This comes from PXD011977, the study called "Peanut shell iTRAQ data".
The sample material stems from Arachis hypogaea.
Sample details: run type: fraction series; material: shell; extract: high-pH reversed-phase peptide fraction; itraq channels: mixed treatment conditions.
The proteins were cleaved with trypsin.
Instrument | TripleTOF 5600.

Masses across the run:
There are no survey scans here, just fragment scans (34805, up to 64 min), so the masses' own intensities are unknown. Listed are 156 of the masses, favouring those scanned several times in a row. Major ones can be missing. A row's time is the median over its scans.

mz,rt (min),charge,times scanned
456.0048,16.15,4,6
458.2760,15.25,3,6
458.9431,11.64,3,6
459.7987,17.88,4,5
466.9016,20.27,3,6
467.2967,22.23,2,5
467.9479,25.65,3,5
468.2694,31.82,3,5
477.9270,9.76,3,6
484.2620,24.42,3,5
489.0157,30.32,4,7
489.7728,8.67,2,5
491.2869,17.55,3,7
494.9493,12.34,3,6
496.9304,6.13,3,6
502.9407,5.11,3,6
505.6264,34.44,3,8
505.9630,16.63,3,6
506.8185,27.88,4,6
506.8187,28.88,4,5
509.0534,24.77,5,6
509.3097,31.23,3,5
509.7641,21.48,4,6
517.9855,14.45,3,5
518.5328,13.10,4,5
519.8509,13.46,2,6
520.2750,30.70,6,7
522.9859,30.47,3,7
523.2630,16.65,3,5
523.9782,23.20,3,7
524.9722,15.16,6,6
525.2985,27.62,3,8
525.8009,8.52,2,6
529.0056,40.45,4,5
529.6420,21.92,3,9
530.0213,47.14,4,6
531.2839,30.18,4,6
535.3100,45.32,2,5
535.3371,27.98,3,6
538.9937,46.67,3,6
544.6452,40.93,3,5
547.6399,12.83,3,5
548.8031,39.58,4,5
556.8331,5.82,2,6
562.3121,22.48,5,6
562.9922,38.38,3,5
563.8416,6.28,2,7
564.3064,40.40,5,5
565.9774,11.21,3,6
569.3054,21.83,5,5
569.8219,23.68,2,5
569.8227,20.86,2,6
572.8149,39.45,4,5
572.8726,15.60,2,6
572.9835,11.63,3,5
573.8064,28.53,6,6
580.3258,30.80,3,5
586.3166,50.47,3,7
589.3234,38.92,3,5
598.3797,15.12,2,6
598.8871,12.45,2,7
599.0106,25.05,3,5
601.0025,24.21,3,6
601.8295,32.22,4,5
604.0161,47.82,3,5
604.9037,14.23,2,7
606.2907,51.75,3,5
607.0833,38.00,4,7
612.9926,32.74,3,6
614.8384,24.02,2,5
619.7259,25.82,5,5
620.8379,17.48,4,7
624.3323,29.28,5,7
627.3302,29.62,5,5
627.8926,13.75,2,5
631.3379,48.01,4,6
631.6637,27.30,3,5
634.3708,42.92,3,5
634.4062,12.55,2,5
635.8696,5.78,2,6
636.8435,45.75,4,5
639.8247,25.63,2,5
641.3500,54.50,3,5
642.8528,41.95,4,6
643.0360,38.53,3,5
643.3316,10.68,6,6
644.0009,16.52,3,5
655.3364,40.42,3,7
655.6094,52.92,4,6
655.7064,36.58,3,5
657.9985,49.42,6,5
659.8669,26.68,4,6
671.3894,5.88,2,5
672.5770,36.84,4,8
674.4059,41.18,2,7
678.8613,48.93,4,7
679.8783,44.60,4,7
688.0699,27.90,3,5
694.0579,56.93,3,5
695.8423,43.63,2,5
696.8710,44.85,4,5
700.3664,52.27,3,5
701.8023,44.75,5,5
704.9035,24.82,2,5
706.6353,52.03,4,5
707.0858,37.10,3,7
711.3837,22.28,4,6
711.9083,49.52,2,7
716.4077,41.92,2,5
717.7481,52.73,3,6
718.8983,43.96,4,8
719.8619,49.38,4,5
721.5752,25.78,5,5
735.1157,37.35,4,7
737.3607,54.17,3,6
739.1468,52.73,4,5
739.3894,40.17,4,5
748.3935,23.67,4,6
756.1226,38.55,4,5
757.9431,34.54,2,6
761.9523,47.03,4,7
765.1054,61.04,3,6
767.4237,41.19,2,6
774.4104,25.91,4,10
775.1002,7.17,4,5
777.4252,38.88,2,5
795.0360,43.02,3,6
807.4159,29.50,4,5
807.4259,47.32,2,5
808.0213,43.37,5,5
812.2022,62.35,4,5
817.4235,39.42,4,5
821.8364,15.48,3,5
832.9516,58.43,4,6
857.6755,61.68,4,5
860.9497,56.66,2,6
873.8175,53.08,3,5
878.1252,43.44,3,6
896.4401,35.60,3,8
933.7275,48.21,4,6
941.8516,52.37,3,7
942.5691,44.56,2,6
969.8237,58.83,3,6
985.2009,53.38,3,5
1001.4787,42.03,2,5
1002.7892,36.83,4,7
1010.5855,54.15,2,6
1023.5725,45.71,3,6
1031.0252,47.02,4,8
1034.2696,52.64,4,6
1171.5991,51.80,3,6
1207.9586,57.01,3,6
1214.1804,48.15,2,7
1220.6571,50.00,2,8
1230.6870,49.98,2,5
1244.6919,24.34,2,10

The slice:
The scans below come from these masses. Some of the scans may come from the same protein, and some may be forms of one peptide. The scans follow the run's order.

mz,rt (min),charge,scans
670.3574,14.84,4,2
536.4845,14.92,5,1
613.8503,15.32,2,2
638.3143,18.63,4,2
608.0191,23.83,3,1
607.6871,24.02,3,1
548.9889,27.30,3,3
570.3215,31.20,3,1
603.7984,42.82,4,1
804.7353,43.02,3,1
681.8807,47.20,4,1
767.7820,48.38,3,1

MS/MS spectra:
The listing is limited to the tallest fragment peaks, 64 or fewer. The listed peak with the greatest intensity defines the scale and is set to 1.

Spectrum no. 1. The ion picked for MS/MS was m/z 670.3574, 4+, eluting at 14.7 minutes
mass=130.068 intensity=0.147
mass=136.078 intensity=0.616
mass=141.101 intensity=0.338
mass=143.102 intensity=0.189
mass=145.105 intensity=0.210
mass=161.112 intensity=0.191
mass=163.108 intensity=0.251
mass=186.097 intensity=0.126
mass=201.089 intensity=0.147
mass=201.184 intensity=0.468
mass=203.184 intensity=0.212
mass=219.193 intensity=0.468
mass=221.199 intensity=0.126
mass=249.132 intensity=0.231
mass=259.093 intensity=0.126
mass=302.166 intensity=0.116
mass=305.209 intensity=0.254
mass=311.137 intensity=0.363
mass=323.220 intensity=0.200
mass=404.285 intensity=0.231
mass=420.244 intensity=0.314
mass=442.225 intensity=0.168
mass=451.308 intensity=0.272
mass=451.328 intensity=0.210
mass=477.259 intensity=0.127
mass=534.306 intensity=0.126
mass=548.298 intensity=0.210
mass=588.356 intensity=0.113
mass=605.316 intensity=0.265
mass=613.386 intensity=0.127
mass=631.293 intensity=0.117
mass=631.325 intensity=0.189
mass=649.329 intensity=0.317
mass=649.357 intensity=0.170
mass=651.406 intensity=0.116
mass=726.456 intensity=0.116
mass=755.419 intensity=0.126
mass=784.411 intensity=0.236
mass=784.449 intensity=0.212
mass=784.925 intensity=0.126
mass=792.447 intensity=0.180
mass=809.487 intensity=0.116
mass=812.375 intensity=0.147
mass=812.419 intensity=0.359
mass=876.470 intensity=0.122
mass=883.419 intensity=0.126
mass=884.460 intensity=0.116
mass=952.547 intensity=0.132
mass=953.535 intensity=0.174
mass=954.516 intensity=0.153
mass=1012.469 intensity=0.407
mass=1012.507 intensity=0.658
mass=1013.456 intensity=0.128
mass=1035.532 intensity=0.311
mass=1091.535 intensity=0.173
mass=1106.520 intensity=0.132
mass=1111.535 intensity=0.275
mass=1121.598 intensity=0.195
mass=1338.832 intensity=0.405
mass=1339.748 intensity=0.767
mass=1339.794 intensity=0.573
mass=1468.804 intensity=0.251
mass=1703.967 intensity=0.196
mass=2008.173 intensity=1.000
Peaks accounted for: 136.078 (Imm-Y), 420.244 (b1), 477.259 (b2), 548.298 (b3), 631.325 (b4-18), 649.357 (b4), 784.411 (a5), 784.449 (y8^2), 812.419 (b5), 1012.507 (b7), 1111.535 (b8), 1121.598 (y15-17^2), 1339.748 (y6), 1468.804 (y7)
Match: (itraq8)-DGATYAEVVEPEDDK(itraq8)K(itraq8)
Assignment confidence: almost certain, 99%

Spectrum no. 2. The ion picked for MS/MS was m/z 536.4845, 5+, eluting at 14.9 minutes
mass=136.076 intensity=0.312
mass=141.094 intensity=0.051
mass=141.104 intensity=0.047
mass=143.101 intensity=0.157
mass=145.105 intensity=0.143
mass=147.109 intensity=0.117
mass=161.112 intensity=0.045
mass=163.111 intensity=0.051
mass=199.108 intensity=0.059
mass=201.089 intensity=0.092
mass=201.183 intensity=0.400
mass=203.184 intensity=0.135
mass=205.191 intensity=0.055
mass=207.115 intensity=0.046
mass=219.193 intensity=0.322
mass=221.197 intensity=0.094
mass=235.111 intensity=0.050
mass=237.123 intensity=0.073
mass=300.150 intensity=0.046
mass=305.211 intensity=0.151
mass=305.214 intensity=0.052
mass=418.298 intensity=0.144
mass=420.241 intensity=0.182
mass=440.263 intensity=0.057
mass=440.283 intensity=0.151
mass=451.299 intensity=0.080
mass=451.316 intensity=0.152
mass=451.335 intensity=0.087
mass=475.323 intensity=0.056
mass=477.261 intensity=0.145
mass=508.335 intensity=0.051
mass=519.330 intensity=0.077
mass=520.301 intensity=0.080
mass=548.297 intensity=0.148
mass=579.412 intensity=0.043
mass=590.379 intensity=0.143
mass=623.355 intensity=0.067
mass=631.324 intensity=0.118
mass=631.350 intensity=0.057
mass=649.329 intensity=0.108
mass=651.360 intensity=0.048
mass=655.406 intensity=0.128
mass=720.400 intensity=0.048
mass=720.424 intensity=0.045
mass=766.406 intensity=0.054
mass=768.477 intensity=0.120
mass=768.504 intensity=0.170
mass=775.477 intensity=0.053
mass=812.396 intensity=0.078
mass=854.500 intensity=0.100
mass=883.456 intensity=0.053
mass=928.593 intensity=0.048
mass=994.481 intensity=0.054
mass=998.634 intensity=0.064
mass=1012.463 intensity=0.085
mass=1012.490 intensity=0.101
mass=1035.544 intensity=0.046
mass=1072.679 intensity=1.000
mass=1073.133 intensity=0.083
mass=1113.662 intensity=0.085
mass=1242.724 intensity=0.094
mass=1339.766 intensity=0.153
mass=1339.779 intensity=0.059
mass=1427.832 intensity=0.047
Same neutral mass as scan 1, in a different charge state and at about the same time. Recurring here: scan 1's b1, b2, b3, b7 and y6.
Peaks accounted for: 136.076 (Imm-Y), 305.211 (tag ion), 420.241 (b1), 451.316 (y1), 477.261 (b2), 520.301 (a3), 548.297 (b3), 631.324 (b4-18), 812.396 (b5), 883.456 (b6), 994.481 (b7-18), 998.634 (y3), 1012.490 (b7), 1113.662 (y4), 1242.724 (y5), 1339.766 (y6)
Match: (itraq8)-DGATYAEVVEPEDDK(itraq8)K(itraq8)
Assignment confidence: almost certain, 99%

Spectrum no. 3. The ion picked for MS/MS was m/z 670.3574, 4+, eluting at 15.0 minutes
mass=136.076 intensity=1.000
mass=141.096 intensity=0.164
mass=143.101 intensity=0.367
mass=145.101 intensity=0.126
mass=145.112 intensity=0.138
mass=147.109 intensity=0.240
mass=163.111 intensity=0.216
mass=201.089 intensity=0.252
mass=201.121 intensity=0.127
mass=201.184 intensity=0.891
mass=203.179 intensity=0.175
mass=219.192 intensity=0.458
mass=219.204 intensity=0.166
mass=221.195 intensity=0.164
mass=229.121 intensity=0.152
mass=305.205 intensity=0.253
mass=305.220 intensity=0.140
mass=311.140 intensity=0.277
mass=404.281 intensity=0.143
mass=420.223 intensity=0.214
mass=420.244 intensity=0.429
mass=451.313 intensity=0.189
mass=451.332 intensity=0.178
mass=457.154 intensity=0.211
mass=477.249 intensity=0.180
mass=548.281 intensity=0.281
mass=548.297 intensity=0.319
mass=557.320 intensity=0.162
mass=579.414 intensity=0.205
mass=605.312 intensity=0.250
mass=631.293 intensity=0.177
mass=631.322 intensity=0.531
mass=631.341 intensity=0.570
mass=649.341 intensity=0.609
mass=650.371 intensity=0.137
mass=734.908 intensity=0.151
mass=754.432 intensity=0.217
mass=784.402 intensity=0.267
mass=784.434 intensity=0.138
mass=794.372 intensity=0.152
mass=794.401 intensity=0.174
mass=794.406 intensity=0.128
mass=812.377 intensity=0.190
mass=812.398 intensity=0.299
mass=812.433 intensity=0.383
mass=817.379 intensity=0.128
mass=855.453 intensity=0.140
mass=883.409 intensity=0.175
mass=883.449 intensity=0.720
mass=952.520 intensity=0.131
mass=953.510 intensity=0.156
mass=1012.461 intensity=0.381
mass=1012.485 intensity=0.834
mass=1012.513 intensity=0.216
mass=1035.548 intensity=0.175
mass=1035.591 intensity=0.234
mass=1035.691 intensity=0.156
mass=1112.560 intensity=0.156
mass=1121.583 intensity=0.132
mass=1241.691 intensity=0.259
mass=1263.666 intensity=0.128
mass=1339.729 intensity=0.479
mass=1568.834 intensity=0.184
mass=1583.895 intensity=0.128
The same precursor as scan 1 and at about the same time. Shared peaks include that scan's b1, b3, b4, b7 and y8^2.
Peaks accounted for: 136.076 (Imm-Y), 420.244 (b1), 451.313 (y1), 457.154 (internal PEDD), 548.297 (b3), 631.341 (b4-18), 649.341 (b4), 734.908 (y7^2), 784.434 (y8^2), 794.401 (b5-18), 812.398 (b5), 855.453 (a6), 883.449 (b6), 1012.485 (b7), 1121.583 (y15-17^2)
Match: (itraq8)-DGATYAEVVEPEDDK(itraq8)K(itraq8)
Assignment confidence: almost certain, 99%

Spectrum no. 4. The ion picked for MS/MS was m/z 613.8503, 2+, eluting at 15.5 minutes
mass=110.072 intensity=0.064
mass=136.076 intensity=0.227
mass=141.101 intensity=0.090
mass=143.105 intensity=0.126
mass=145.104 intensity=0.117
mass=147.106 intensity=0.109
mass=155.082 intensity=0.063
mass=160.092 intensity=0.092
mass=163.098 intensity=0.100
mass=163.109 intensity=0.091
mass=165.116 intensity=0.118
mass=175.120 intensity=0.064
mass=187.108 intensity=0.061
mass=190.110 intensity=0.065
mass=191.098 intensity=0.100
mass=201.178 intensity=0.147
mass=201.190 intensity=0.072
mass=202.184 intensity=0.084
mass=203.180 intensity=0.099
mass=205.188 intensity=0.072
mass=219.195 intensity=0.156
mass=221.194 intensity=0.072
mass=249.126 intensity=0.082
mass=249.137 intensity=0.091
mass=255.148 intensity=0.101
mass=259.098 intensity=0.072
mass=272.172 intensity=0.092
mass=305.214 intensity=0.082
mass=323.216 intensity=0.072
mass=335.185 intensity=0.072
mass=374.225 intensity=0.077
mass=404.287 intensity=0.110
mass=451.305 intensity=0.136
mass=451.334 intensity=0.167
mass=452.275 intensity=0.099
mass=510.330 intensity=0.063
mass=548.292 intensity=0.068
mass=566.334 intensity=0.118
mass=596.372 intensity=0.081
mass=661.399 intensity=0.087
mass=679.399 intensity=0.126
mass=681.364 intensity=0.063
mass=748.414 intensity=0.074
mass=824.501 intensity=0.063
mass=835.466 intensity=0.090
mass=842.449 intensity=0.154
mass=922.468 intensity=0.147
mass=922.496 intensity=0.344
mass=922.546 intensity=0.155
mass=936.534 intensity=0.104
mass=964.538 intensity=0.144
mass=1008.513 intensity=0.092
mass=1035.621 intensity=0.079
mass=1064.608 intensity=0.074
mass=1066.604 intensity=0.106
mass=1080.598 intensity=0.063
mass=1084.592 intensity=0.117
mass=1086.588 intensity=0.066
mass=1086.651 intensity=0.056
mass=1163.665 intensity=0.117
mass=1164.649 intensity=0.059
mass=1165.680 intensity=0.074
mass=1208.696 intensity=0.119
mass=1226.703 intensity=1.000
Peaks accounted for: 136.076 (Imm-Y), 175.120 (y1), 255.148 (y2-17), 272.172 (y2), 305.214 (tag ion), 548.292 (b3-18), 661.399 (y5), 679.399 (b4), 835.466 (y7), 842.449 (b5), 1226.703 (p)
Match: (itraq8)-SSSIYIPR
Assignment confidence: highly likely, 90%

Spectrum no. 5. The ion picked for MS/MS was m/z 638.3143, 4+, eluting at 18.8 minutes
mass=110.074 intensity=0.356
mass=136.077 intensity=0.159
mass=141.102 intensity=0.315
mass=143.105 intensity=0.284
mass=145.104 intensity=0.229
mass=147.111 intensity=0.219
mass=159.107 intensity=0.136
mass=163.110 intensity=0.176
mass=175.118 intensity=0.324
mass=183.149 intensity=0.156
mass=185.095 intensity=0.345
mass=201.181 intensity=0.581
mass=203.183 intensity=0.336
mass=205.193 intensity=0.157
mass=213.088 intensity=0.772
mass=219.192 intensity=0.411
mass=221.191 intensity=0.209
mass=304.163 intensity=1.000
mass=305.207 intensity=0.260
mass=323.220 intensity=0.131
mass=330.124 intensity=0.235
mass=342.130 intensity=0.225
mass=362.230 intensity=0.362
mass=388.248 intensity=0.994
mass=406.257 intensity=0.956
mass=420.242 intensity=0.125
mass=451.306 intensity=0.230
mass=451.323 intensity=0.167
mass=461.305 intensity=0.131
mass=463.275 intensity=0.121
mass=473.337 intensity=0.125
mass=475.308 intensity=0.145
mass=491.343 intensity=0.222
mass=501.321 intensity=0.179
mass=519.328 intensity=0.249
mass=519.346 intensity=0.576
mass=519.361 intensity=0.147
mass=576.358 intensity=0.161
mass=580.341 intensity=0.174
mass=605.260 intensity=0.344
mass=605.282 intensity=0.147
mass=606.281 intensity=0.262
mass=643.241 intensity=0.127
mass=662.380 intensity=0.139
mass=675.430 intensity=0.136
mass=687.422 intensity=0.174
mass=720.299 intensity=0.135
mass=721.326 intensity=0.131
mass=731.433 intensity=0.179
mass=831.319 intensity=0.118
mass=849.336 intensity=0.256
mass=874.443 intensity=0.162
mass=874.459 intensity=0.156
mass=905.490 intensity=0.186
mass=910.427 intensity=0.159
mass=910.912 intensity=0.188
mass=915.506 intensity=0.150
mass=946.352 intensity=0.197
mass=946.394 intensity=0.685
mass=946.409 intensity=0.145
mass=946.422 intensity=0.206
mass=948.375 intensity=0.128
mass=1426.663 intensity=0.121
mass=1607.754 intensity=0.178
Peaks accounted for: 175.118 (y1), 304.163 (y2), 342.130 (internal PED), 406.257 (b1), 491.343 (a2), 519.346 (b2), 605.260 (y4), 643.241 (internal PEDWD), 662.380 (internal DNK(itraq8)), 720.299 (y5), 731.433 (b4), 831.319 (y6-18), 849.336 (y6), 874.459 (internal PDDNK(itraq8)), 910.427 (y12^2), 946.394 (y7), 1607.754 (y10)
Match: (itraq8)-TIPDPDDNK(itraq8)PEDWDER
Assignment confidence: almost certain, 99%

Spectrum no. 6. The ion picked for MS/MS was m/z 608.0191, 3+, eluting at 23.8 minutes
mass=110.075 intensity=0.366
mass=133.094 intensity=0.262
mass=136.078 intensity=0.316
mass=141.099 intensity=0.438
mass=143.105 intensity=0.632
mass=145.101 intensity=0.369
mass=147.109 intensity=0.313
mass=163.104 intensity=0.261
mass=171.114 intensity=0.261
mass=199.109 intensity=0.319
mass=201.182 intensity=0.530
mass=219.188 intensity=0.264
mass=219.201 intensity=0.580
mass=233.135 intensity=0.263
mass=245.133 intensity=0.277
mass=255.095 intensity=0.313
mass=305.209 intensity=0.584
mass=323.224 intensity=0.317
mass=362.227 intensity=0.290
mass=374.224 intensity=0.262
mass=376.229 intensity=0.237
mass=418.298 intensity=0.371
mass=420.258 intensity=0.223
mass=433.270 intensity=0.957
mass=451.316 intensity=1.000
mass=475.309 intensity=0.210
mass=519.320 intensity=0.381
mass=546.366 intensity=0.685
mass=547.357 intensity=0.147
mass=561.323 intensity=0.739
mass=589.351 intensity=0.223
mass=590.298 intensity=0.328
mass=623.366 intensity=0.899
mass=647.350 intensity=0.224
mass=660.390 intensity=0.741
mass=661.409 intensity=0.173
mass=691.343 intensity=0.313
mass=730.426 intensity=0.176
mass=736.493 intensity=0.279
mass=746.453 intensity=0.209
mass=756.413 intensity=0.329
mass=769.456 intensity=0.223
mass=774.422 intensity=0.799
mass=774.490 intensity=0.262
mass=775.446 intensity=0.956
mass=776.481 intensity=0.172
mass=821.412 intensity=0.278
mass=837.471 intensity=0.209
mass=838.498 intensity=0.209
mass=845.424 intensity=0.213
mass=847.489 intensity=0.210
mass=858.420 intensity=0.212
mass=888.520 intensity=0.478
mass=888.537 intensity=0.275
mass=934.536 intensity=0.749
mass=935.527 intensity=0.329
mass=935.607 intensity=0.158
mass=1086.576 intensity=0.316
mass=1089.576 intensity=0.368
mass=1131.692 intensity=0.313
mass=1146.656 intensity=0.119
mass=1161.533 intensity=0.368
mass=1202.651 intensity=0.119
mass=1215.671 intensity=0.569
Peaks accounted for: 362.227 (b1), 433.270 (b2), 451.316 (y1), 546.366 (b3), 623.366 (y3), 660.390 (b4), 888.520 (b6), 934.536 (y6)
Match: (itraq8)-GAINN(deam)LPTLGDK(itraq8)
Assignment confidence: highly likely, 85%

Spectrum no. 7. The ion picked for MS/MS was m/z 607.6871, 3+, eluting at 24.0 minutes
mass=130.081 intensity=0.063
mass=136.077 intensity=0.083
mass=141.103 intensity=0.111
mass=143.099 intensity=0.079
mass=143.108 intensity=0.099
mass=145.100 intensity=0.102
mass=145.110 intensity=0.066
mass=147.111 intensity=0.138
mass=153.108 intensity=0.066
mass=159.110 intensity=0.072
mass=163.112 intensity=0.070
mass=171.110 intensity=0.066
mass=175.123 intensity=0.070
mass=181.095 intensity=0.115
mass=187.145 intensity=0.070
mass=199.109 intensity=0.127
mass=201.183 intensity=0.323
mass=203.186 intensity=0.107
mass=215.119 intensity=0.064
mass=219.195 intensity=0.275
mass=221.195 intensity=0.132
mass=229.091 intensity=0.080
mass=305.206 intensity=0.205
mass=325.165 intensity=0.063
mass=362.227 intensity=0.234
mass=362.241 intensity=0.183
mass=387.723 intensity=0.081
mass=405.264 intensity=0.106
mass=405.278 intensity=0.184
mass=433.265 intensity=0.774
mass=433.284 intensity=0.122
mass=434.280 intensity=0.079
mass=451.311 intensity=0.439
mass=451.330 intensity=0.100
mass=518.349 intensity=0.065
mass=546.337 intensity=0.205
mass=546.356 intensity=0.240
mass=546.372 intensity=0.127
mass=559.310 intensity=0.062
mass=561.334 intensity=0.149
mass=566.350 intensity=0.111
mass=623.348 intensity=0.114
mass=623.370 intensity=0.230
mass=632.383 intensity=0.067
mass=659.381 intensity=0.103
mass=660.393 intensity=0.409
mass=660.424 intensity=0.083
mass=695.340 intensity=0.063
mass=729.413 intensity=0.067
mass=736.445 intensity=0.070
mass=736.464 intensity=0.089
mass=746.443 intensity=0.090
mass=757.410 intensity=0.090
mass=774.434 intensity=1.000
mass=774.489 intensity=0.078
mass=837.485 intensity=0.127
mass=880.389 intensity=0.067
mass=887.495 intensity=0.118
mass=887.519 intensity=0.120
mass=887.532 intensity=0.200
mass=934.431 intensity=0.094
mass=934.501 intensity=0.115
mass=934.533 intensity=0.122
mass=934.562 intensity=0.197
Against scan 6, this peptide measures about 1.00 Da lighter. The peaks in common include scan 6's b2, b3, b4, y1 and y3. Shifted by that mass: scan 6's b6 to 887.519.
Peaks accounted for: 171.110 (internal LG), 229.091 (internal NN), 362.241 (b1), 405.278 (a2), 433.265 (b2), 451.311 (y1), 518.349 (a3), 546.356 (b3), 566.350 (y2), 623.370 (y3), 660.393 (b4), 736.445 (y4), 746.443 (a5), 757.410 (b5-17), 774.434 (b5), 837.485 (y5), 887.519 (b6), 934.562 (y6)
Match: (itraq8)-GAINNLPTLGDK(itraq8)
Assignment confidence: almost certain, 99%

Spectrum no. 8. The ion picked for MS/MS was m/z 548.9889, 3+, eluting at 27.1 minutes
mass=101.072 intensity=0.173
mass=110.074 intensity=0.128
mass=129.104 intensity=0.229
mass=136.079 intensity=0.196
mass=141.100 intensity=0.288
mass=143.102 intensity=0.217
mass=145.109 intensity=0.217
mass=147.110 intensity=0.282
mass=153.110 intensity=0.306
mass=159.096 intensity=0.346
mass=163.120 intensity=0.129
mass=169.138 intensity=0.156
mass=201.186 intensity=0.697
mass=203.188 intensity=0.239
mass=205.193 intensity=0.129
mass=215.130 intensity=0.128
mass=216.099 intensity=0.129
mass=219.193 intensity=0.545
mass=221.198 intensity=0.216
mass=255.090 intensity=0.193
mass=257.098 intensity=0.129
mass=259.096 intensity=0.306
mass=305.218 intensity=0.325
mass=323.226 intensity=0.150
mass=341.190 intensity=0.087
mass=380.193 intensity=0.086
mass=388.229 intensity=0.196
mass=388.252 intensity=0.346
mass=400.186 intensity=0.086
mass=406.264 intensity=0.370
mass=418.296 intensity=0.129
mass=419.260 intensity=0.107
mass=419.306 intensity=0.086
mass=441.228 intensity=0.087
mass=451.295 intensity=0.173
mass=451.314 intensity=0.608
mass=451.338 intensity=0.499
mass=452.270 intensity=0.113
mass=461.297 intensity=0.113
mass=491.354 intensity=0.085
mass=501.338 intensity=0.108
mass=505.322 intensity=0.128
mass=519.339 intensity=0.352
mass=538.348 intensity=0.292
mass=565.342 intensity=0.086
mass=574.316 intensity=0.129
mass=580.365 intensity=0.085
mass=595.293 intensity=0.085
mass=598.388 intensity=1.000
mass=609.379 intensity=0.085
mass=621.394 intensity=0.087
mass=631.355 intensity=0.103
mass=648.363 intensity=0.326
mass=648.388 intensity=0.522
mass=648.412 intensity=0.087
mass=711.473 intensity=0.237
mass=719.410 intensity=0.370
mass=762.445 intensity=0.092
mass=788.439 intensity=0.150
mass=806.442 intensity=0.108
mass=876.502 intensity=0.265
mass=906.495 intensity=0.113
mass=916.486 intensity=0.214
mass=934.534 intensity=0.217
Peaks accounted for: 406.264 (b1), 451.314 (y1), 491.354 (a2), 501.338 (b2-18), 519.339 (b2), 598.388 (y2), 648.388 (b3), 711.473 (y3), 719.410 (b4), 788.439 (b5-18), 806.442 (b5), 916.486 (b6-18)
Match: (itraq8)-TLEASQIFK(itraq8)
Assignment confidence: almost certain, 99%

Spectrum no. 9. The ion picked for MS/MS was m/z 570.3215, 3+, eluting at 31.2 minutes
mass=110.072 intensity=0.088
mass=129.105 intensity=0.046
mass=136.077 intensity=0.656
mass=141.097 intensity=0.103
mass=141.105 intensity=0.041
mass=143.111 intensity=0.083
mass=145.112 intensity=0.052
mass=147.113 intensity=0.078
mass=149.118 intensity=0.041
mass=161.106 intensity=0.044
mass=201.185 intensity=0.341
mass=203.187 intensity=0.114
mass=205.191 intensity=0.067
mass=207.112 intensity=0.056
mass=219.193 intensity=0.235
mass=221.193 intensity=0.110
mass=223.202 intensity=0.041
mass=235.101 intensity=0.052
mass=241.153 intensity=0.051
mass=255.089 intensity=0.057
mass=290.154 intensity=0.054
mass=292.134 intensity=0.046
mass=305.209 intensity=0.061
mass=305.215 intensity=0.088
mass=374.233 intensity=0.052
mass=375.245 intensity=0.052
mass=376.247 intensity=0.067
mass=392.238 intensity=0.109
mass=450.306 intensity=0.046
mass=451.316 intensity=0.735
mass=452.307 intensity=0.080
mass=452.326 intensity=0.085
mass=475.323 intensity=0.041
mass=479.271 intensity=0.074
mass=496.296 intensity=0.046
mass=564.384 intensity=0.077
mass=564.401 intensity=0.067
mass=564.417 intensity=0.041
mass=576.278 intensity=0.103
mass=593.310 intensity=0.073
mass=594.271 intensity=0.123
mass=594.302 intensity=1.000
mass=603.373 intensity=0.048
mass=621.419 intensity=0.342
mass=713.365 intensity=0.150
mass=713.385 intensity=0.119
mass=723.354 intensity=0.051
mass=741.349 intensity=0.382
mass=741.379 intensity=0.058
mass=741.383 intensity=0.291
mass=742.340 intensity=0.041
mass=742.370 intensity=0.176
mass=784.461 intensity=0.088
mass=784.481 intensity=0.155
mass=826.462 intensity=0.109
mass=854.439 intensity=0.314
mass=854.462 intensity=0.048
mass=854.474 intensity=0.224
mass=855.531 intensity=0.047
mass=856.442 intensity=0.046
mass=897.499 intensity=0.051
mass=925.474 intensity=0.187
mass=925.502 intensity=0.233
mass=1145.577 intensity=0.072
Peaks accounted for: 136.077 (Imm-Y), 392.238 (b1), 451.316 (y1), 479.271 (b2), 564.401 (y2), 594.302 (b3), 621.419 (y3), 723.354 (b4-18), 741.379 (b4), 784.481 (y4), 826.462 (a5), 854.462 (b5), 855.531 (y5), 897.499 (a6), 925.502 (b6), 1145.577 (b8)
Match: (itraq8)-SSDFLAYGIK(itraq8)
Assignment confidence: almost certain, 99%

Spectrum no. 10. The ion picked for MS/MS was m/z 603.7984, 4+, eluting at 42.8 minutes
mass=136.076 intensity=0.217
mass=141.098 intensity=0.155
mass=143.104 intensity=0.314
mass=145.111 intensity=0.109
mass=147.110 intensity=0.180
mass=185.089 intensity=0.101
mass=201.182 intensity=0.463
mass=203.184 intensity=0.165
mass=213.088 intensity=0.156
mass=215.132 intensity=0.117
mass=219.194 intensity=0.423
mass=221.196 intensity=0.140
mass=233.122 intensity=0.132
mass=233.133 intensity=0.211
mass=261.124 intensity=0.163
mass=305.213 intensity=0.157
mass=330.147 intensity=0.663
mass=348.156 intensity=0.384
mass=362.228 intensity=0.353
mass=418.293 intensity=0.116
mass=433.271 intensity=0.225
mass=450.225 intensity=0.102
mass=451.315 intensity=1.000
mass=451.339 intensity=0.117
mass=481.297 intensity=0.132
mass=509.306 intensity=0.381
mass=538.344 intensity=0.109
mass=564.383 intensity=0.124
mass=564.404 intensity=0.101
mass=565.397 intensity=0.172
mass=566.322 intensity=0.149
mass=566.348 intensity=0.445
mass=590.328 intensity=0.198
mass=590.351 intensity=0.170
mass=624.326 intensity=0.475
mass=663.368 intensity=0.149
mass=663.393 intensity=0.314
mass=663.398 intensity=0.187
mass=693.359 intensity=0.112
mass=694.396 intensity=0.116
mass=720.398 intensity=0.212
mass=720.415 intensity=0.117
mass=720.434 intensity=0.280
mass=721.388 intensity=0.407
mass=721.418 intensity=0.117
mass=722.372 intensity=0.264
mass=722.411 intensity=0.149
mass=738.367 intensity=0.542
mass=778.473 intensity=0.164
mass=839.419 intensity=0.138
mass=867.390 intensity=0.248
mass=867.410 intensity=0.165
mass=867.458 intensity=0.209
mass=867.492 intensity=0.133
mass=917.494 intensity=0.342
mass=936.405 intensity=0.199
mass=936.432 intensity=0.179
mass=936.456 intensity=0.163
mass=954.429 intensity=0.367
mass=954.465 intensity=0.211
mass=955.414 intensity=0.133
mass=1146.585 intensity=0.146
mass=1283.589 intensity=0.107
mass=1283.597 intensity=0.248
Peaks accounted for: 136.076 (Imm-Y), 305.213 (tag ion), 348.156 (internal SPY), 362.228 (b1), 451.315 (y1), 481.297 (a2), 509.306 (b2), 566.348 (y2), 624.326 (b3), 663.398 (y3), 720.415 (y4), 738.367 (b4), 839.419 (a5), 867.410 (b5), 867.492 (y5), 936.432 (b6-18), 954.465 (b6), 1283.589 (b9-18)
Match: (itraq8)-GFDNESPYSIMFGPDK(itraq8)
Assignment confidence: almost certain, 99%

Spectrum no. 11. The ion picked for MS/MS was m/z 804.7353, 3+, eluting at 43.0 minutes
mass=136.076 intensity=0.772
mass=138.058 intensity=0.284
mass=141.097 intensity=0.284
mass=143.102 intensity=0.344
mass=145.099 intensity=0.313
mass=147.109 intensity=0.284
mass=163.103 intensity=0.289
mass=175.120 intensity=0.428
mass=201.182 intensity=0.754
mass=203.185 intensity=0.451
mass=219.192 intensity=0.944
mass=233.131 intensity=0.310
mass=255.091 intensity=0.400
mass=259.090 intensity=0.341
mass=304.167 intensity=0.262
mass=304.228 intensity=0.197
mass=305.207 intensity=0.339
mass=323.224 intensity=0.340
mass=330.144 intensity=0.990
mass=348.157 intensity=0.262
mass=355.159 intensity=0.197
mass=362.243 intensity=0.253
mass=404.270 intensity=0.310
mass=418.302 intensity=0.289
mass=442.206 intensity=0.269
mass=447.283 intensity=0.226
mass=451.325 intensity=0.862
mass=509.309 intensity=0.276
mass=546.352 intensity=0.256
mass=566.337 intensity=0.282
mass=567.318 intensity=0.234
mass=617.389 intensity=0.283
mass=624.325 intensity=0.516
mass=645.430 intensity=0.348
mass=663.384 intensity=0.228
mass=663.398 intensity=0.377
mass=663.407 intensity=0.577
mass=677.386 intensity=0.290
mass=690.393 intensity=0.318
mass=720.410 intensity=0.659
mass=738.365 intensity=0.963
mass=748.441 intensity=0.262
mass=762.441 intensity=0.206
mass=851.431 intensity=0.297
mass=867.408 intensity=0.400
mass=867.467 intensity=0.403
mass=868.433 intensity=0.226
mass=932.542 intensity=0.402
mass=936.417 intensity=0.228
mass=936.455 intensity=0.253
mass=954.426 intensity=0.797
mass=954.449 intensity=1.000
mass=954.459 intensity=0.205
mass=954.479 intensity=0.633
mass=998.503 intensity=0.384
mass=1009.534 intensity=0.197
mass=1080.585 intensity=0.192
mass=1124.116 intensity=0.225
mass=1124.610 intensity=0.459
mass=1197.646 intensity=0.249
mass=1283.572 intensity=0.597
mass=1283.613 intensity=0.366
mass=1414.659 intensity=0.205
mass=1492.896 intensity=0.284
The same neutral mass as scan 10, in a different charge state and at about the same time. The peaks in common include scan 10's b3, b4, b5, b6, y1, y2, y3 and y4.
Peaks accounted for: 136.076 (Imm-Y), 451.325 (y1), 509.309 (b2), 566.337 (y2), 624.325 (b3), 663.398 (y3), 720.410 (y4), 738.365 (b4), 867.408 (b5), 867.467 (y5), 936.455 (b6-18), 954.449 (b6), 998.503 (y6), 1283.572 (b9-18), 1414.659 (b10)
Match: (itraq8)-GFDNESPYSIMFGPDK(itraq8)
Assignment confidence: almost certain, 99%

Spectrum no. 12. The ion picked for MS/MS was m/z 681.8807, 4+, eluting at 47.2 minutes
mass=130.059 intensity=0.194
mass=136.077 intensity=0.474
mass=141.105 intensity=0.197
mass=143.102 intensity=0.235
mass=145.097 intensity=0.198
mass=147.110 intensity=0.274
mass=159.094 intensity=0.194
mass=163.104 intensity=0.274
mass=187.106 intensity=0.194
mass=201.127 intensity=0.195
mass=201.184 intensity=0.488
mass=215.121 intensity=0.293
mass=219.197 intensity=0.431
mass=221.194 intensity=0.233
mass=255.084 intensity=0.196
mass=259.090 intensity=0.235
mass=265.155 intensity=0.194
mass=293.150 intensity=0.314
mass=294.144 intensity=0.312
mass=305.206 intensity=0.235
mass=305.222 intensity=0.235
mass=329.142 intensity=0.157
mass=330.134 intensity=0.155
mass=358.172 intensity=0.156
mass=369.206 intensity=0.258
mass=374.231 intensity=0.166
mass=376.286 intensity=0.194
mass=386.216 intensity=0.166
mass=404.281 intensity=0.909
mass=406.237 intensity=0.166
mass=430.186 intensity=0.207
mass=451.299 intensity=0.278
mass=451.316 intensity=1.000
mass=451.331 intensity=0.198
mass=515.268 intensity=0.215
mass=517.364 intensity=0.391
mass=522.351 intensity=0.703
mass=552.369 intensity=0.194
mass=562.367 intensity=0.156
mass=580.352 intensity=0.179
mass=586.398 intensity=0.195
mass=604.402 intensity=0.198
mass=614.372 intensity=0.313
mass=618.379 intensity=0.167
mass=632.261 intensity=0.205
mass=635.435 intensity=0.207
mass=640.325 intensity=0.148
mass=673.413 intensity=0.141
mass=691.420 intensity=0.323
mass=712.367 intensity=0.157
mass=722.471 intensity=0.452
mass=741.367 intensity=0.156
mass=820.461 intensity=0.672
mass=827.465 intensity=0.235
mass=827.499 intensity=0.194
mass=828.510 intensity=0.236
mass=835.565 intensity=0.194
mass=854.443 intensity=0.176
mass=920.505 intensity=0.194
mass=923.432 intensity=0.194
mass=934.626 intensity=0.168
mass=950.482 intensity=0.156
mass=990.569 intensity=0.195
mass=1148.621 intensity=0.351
Peaks accounted for: 358.172 (internal TQQ), 376.286 (a1), 404.281 (b1), 451.316 (y1), 517.364 (b2), 522.351 (y2), 586.398 (b3-18), 604.402 (b3), 635.435 (y3), 673.413 (b4-18), 691.420 (b4), 722.471 (y4), 820.461 (b5), 835.565 (y5), 934.626 (y6), 1148.621 (b8)
Match: (itraq8)-VLSSEVNDVDATQQVLSLAK(itraq8)
Assignment confidence: almost certain, 99%

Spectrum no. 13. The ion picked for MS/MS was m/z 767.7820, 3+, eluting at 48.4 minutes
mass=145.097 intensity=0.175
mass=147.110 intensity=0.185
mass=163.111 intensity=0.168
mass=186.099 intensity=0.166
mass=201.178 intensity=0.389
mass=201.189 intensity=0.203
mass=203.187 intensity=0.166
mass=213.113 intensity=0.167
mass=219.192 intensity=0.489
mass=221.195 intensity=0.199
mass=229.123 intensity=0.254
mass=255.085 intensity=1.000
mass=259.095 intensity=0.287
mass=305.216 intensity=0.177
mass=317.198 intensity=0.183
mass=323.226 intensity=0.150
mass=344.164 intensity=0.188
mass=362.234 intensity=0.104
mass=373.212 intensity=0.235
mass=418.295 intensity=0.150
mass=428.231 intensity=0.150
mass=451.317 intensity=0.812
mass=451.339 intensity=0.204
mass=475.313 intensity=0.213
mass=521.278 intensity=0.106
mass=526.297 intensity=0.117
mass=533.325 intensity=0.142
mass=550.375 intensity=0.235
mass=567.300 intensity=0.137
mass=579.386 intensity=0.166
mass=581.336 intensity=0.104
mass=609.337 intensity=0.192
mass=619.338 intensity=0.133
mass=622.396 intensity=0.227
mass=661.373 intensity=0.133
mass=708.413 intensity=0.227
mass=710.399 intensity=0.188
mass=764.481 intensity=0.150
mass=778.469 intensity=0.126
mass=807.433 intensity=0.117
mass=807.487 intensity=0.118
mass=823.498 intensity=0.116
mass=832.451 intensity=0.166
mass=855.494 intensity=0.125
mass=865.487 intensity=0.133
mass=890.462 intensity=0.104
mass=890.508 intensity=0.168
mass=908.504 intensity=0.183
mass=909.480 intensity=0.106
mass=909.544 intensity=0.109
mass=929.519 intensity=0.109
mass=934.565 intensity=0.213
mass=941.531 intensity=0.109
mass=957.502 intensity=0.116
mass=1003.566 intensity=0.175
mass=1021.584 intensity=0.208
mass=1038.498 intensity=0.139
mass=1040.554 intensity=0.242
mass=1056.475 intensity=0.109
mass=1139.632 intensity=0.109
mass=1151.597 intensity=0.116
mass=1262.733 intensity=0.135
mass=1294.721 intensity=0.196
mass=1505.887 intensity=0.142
Peaks accounted for: 362.234 (b1), 451.317 (y1), 475.313 (b2), 579.386 (y2), 622.396 (b3), 823.498 (y4), 890.508 (b6-18), 908.504 (b6), 1021.584 (b7), 1262.733 (y9-18)
Match: (itraq8)-GLFGQTITGTVVLMQK(itraq8)
Assignment confidence: almost certain, 99%

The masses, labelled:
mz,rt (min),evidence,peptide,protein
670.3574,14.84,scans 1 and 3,(itraq8)-DGATYAEVVEPEDDK(itraq8)K(itraq8),Cyanobacterial aminoacyl-tRNA synthetase CAAD domain-containing protein (A0A444WW96)
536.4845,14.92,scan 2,(itraq8)-DGATYAEVVEPEDDK(itraq8)K(itraq8),Cyanobacterial aminoacyl-tRNA synthetase CAAD domain-containing protein (A0A444WW96)
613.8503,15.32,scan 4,(itraq8)-SSSIYIPR,Lipoxygenase (A0A445BNU6)
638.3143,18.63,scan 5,(itraq8)-TIPDPDDNK(itraq8)PEDWDER,Calnexin homolog (A0A445DT61)
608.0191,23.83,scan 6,(itraq8)-GAINN(deam)LPTLGDK(itraq8),Lipoxygenase (A0A445BNU6)
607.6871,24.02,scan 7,(itraq8)-GAINNLPTLGDK(itraq8),Lipoxygenase (A0A445BNU6)
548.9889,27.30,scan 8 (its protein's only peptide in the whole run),(itraq8)-TLEASQIFK(itraq8),Histone-binding protein RBBP4-like N-terminal domain-containing protein (A0A445DM15) (rests on one peptide)
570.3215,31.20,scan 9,(itraq8)-SSDFLAYGIK(itraq8),Lipoxygenase (A0A445BNU6)
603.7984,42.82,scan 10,(itraq8)-GFDNESPYSIMFGPDK(itraq8),Calnexin homolog (A0A445DT61)
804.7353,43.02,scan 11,(itraq8)-GFDNESPYSIMFGPDK(itraq8),Calnexin homolog (A0A445DT61)
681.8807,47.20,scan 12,(itraq8)-VLSSEVNDVDATQQVLSLAK(itraq8),ATP-dependent (S)-NAD(P)H-hydrate dehydratase (A0A445B9V8)
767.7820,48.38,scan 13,(itraq8)-GLFGQTITGTVVLMQK(itraq8),Lipoxygenase (A0A445BNU6)

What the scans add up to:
- Scans 4, 6, 7, 9 and 13: 4 peptides of Lipoxygenase (Ahy_A09g046047, A0A445BNU6). These scans cover residues 2-17, 80-91, 250-257 and 266-275 of its 855 residues.
- Scans 5, 10 and 11: 2 peptides of Calnexin homolog (Ahy_A03g012339, A0A445DT61). These scans cover residues 133-148 and 228-243 of its 542 residues.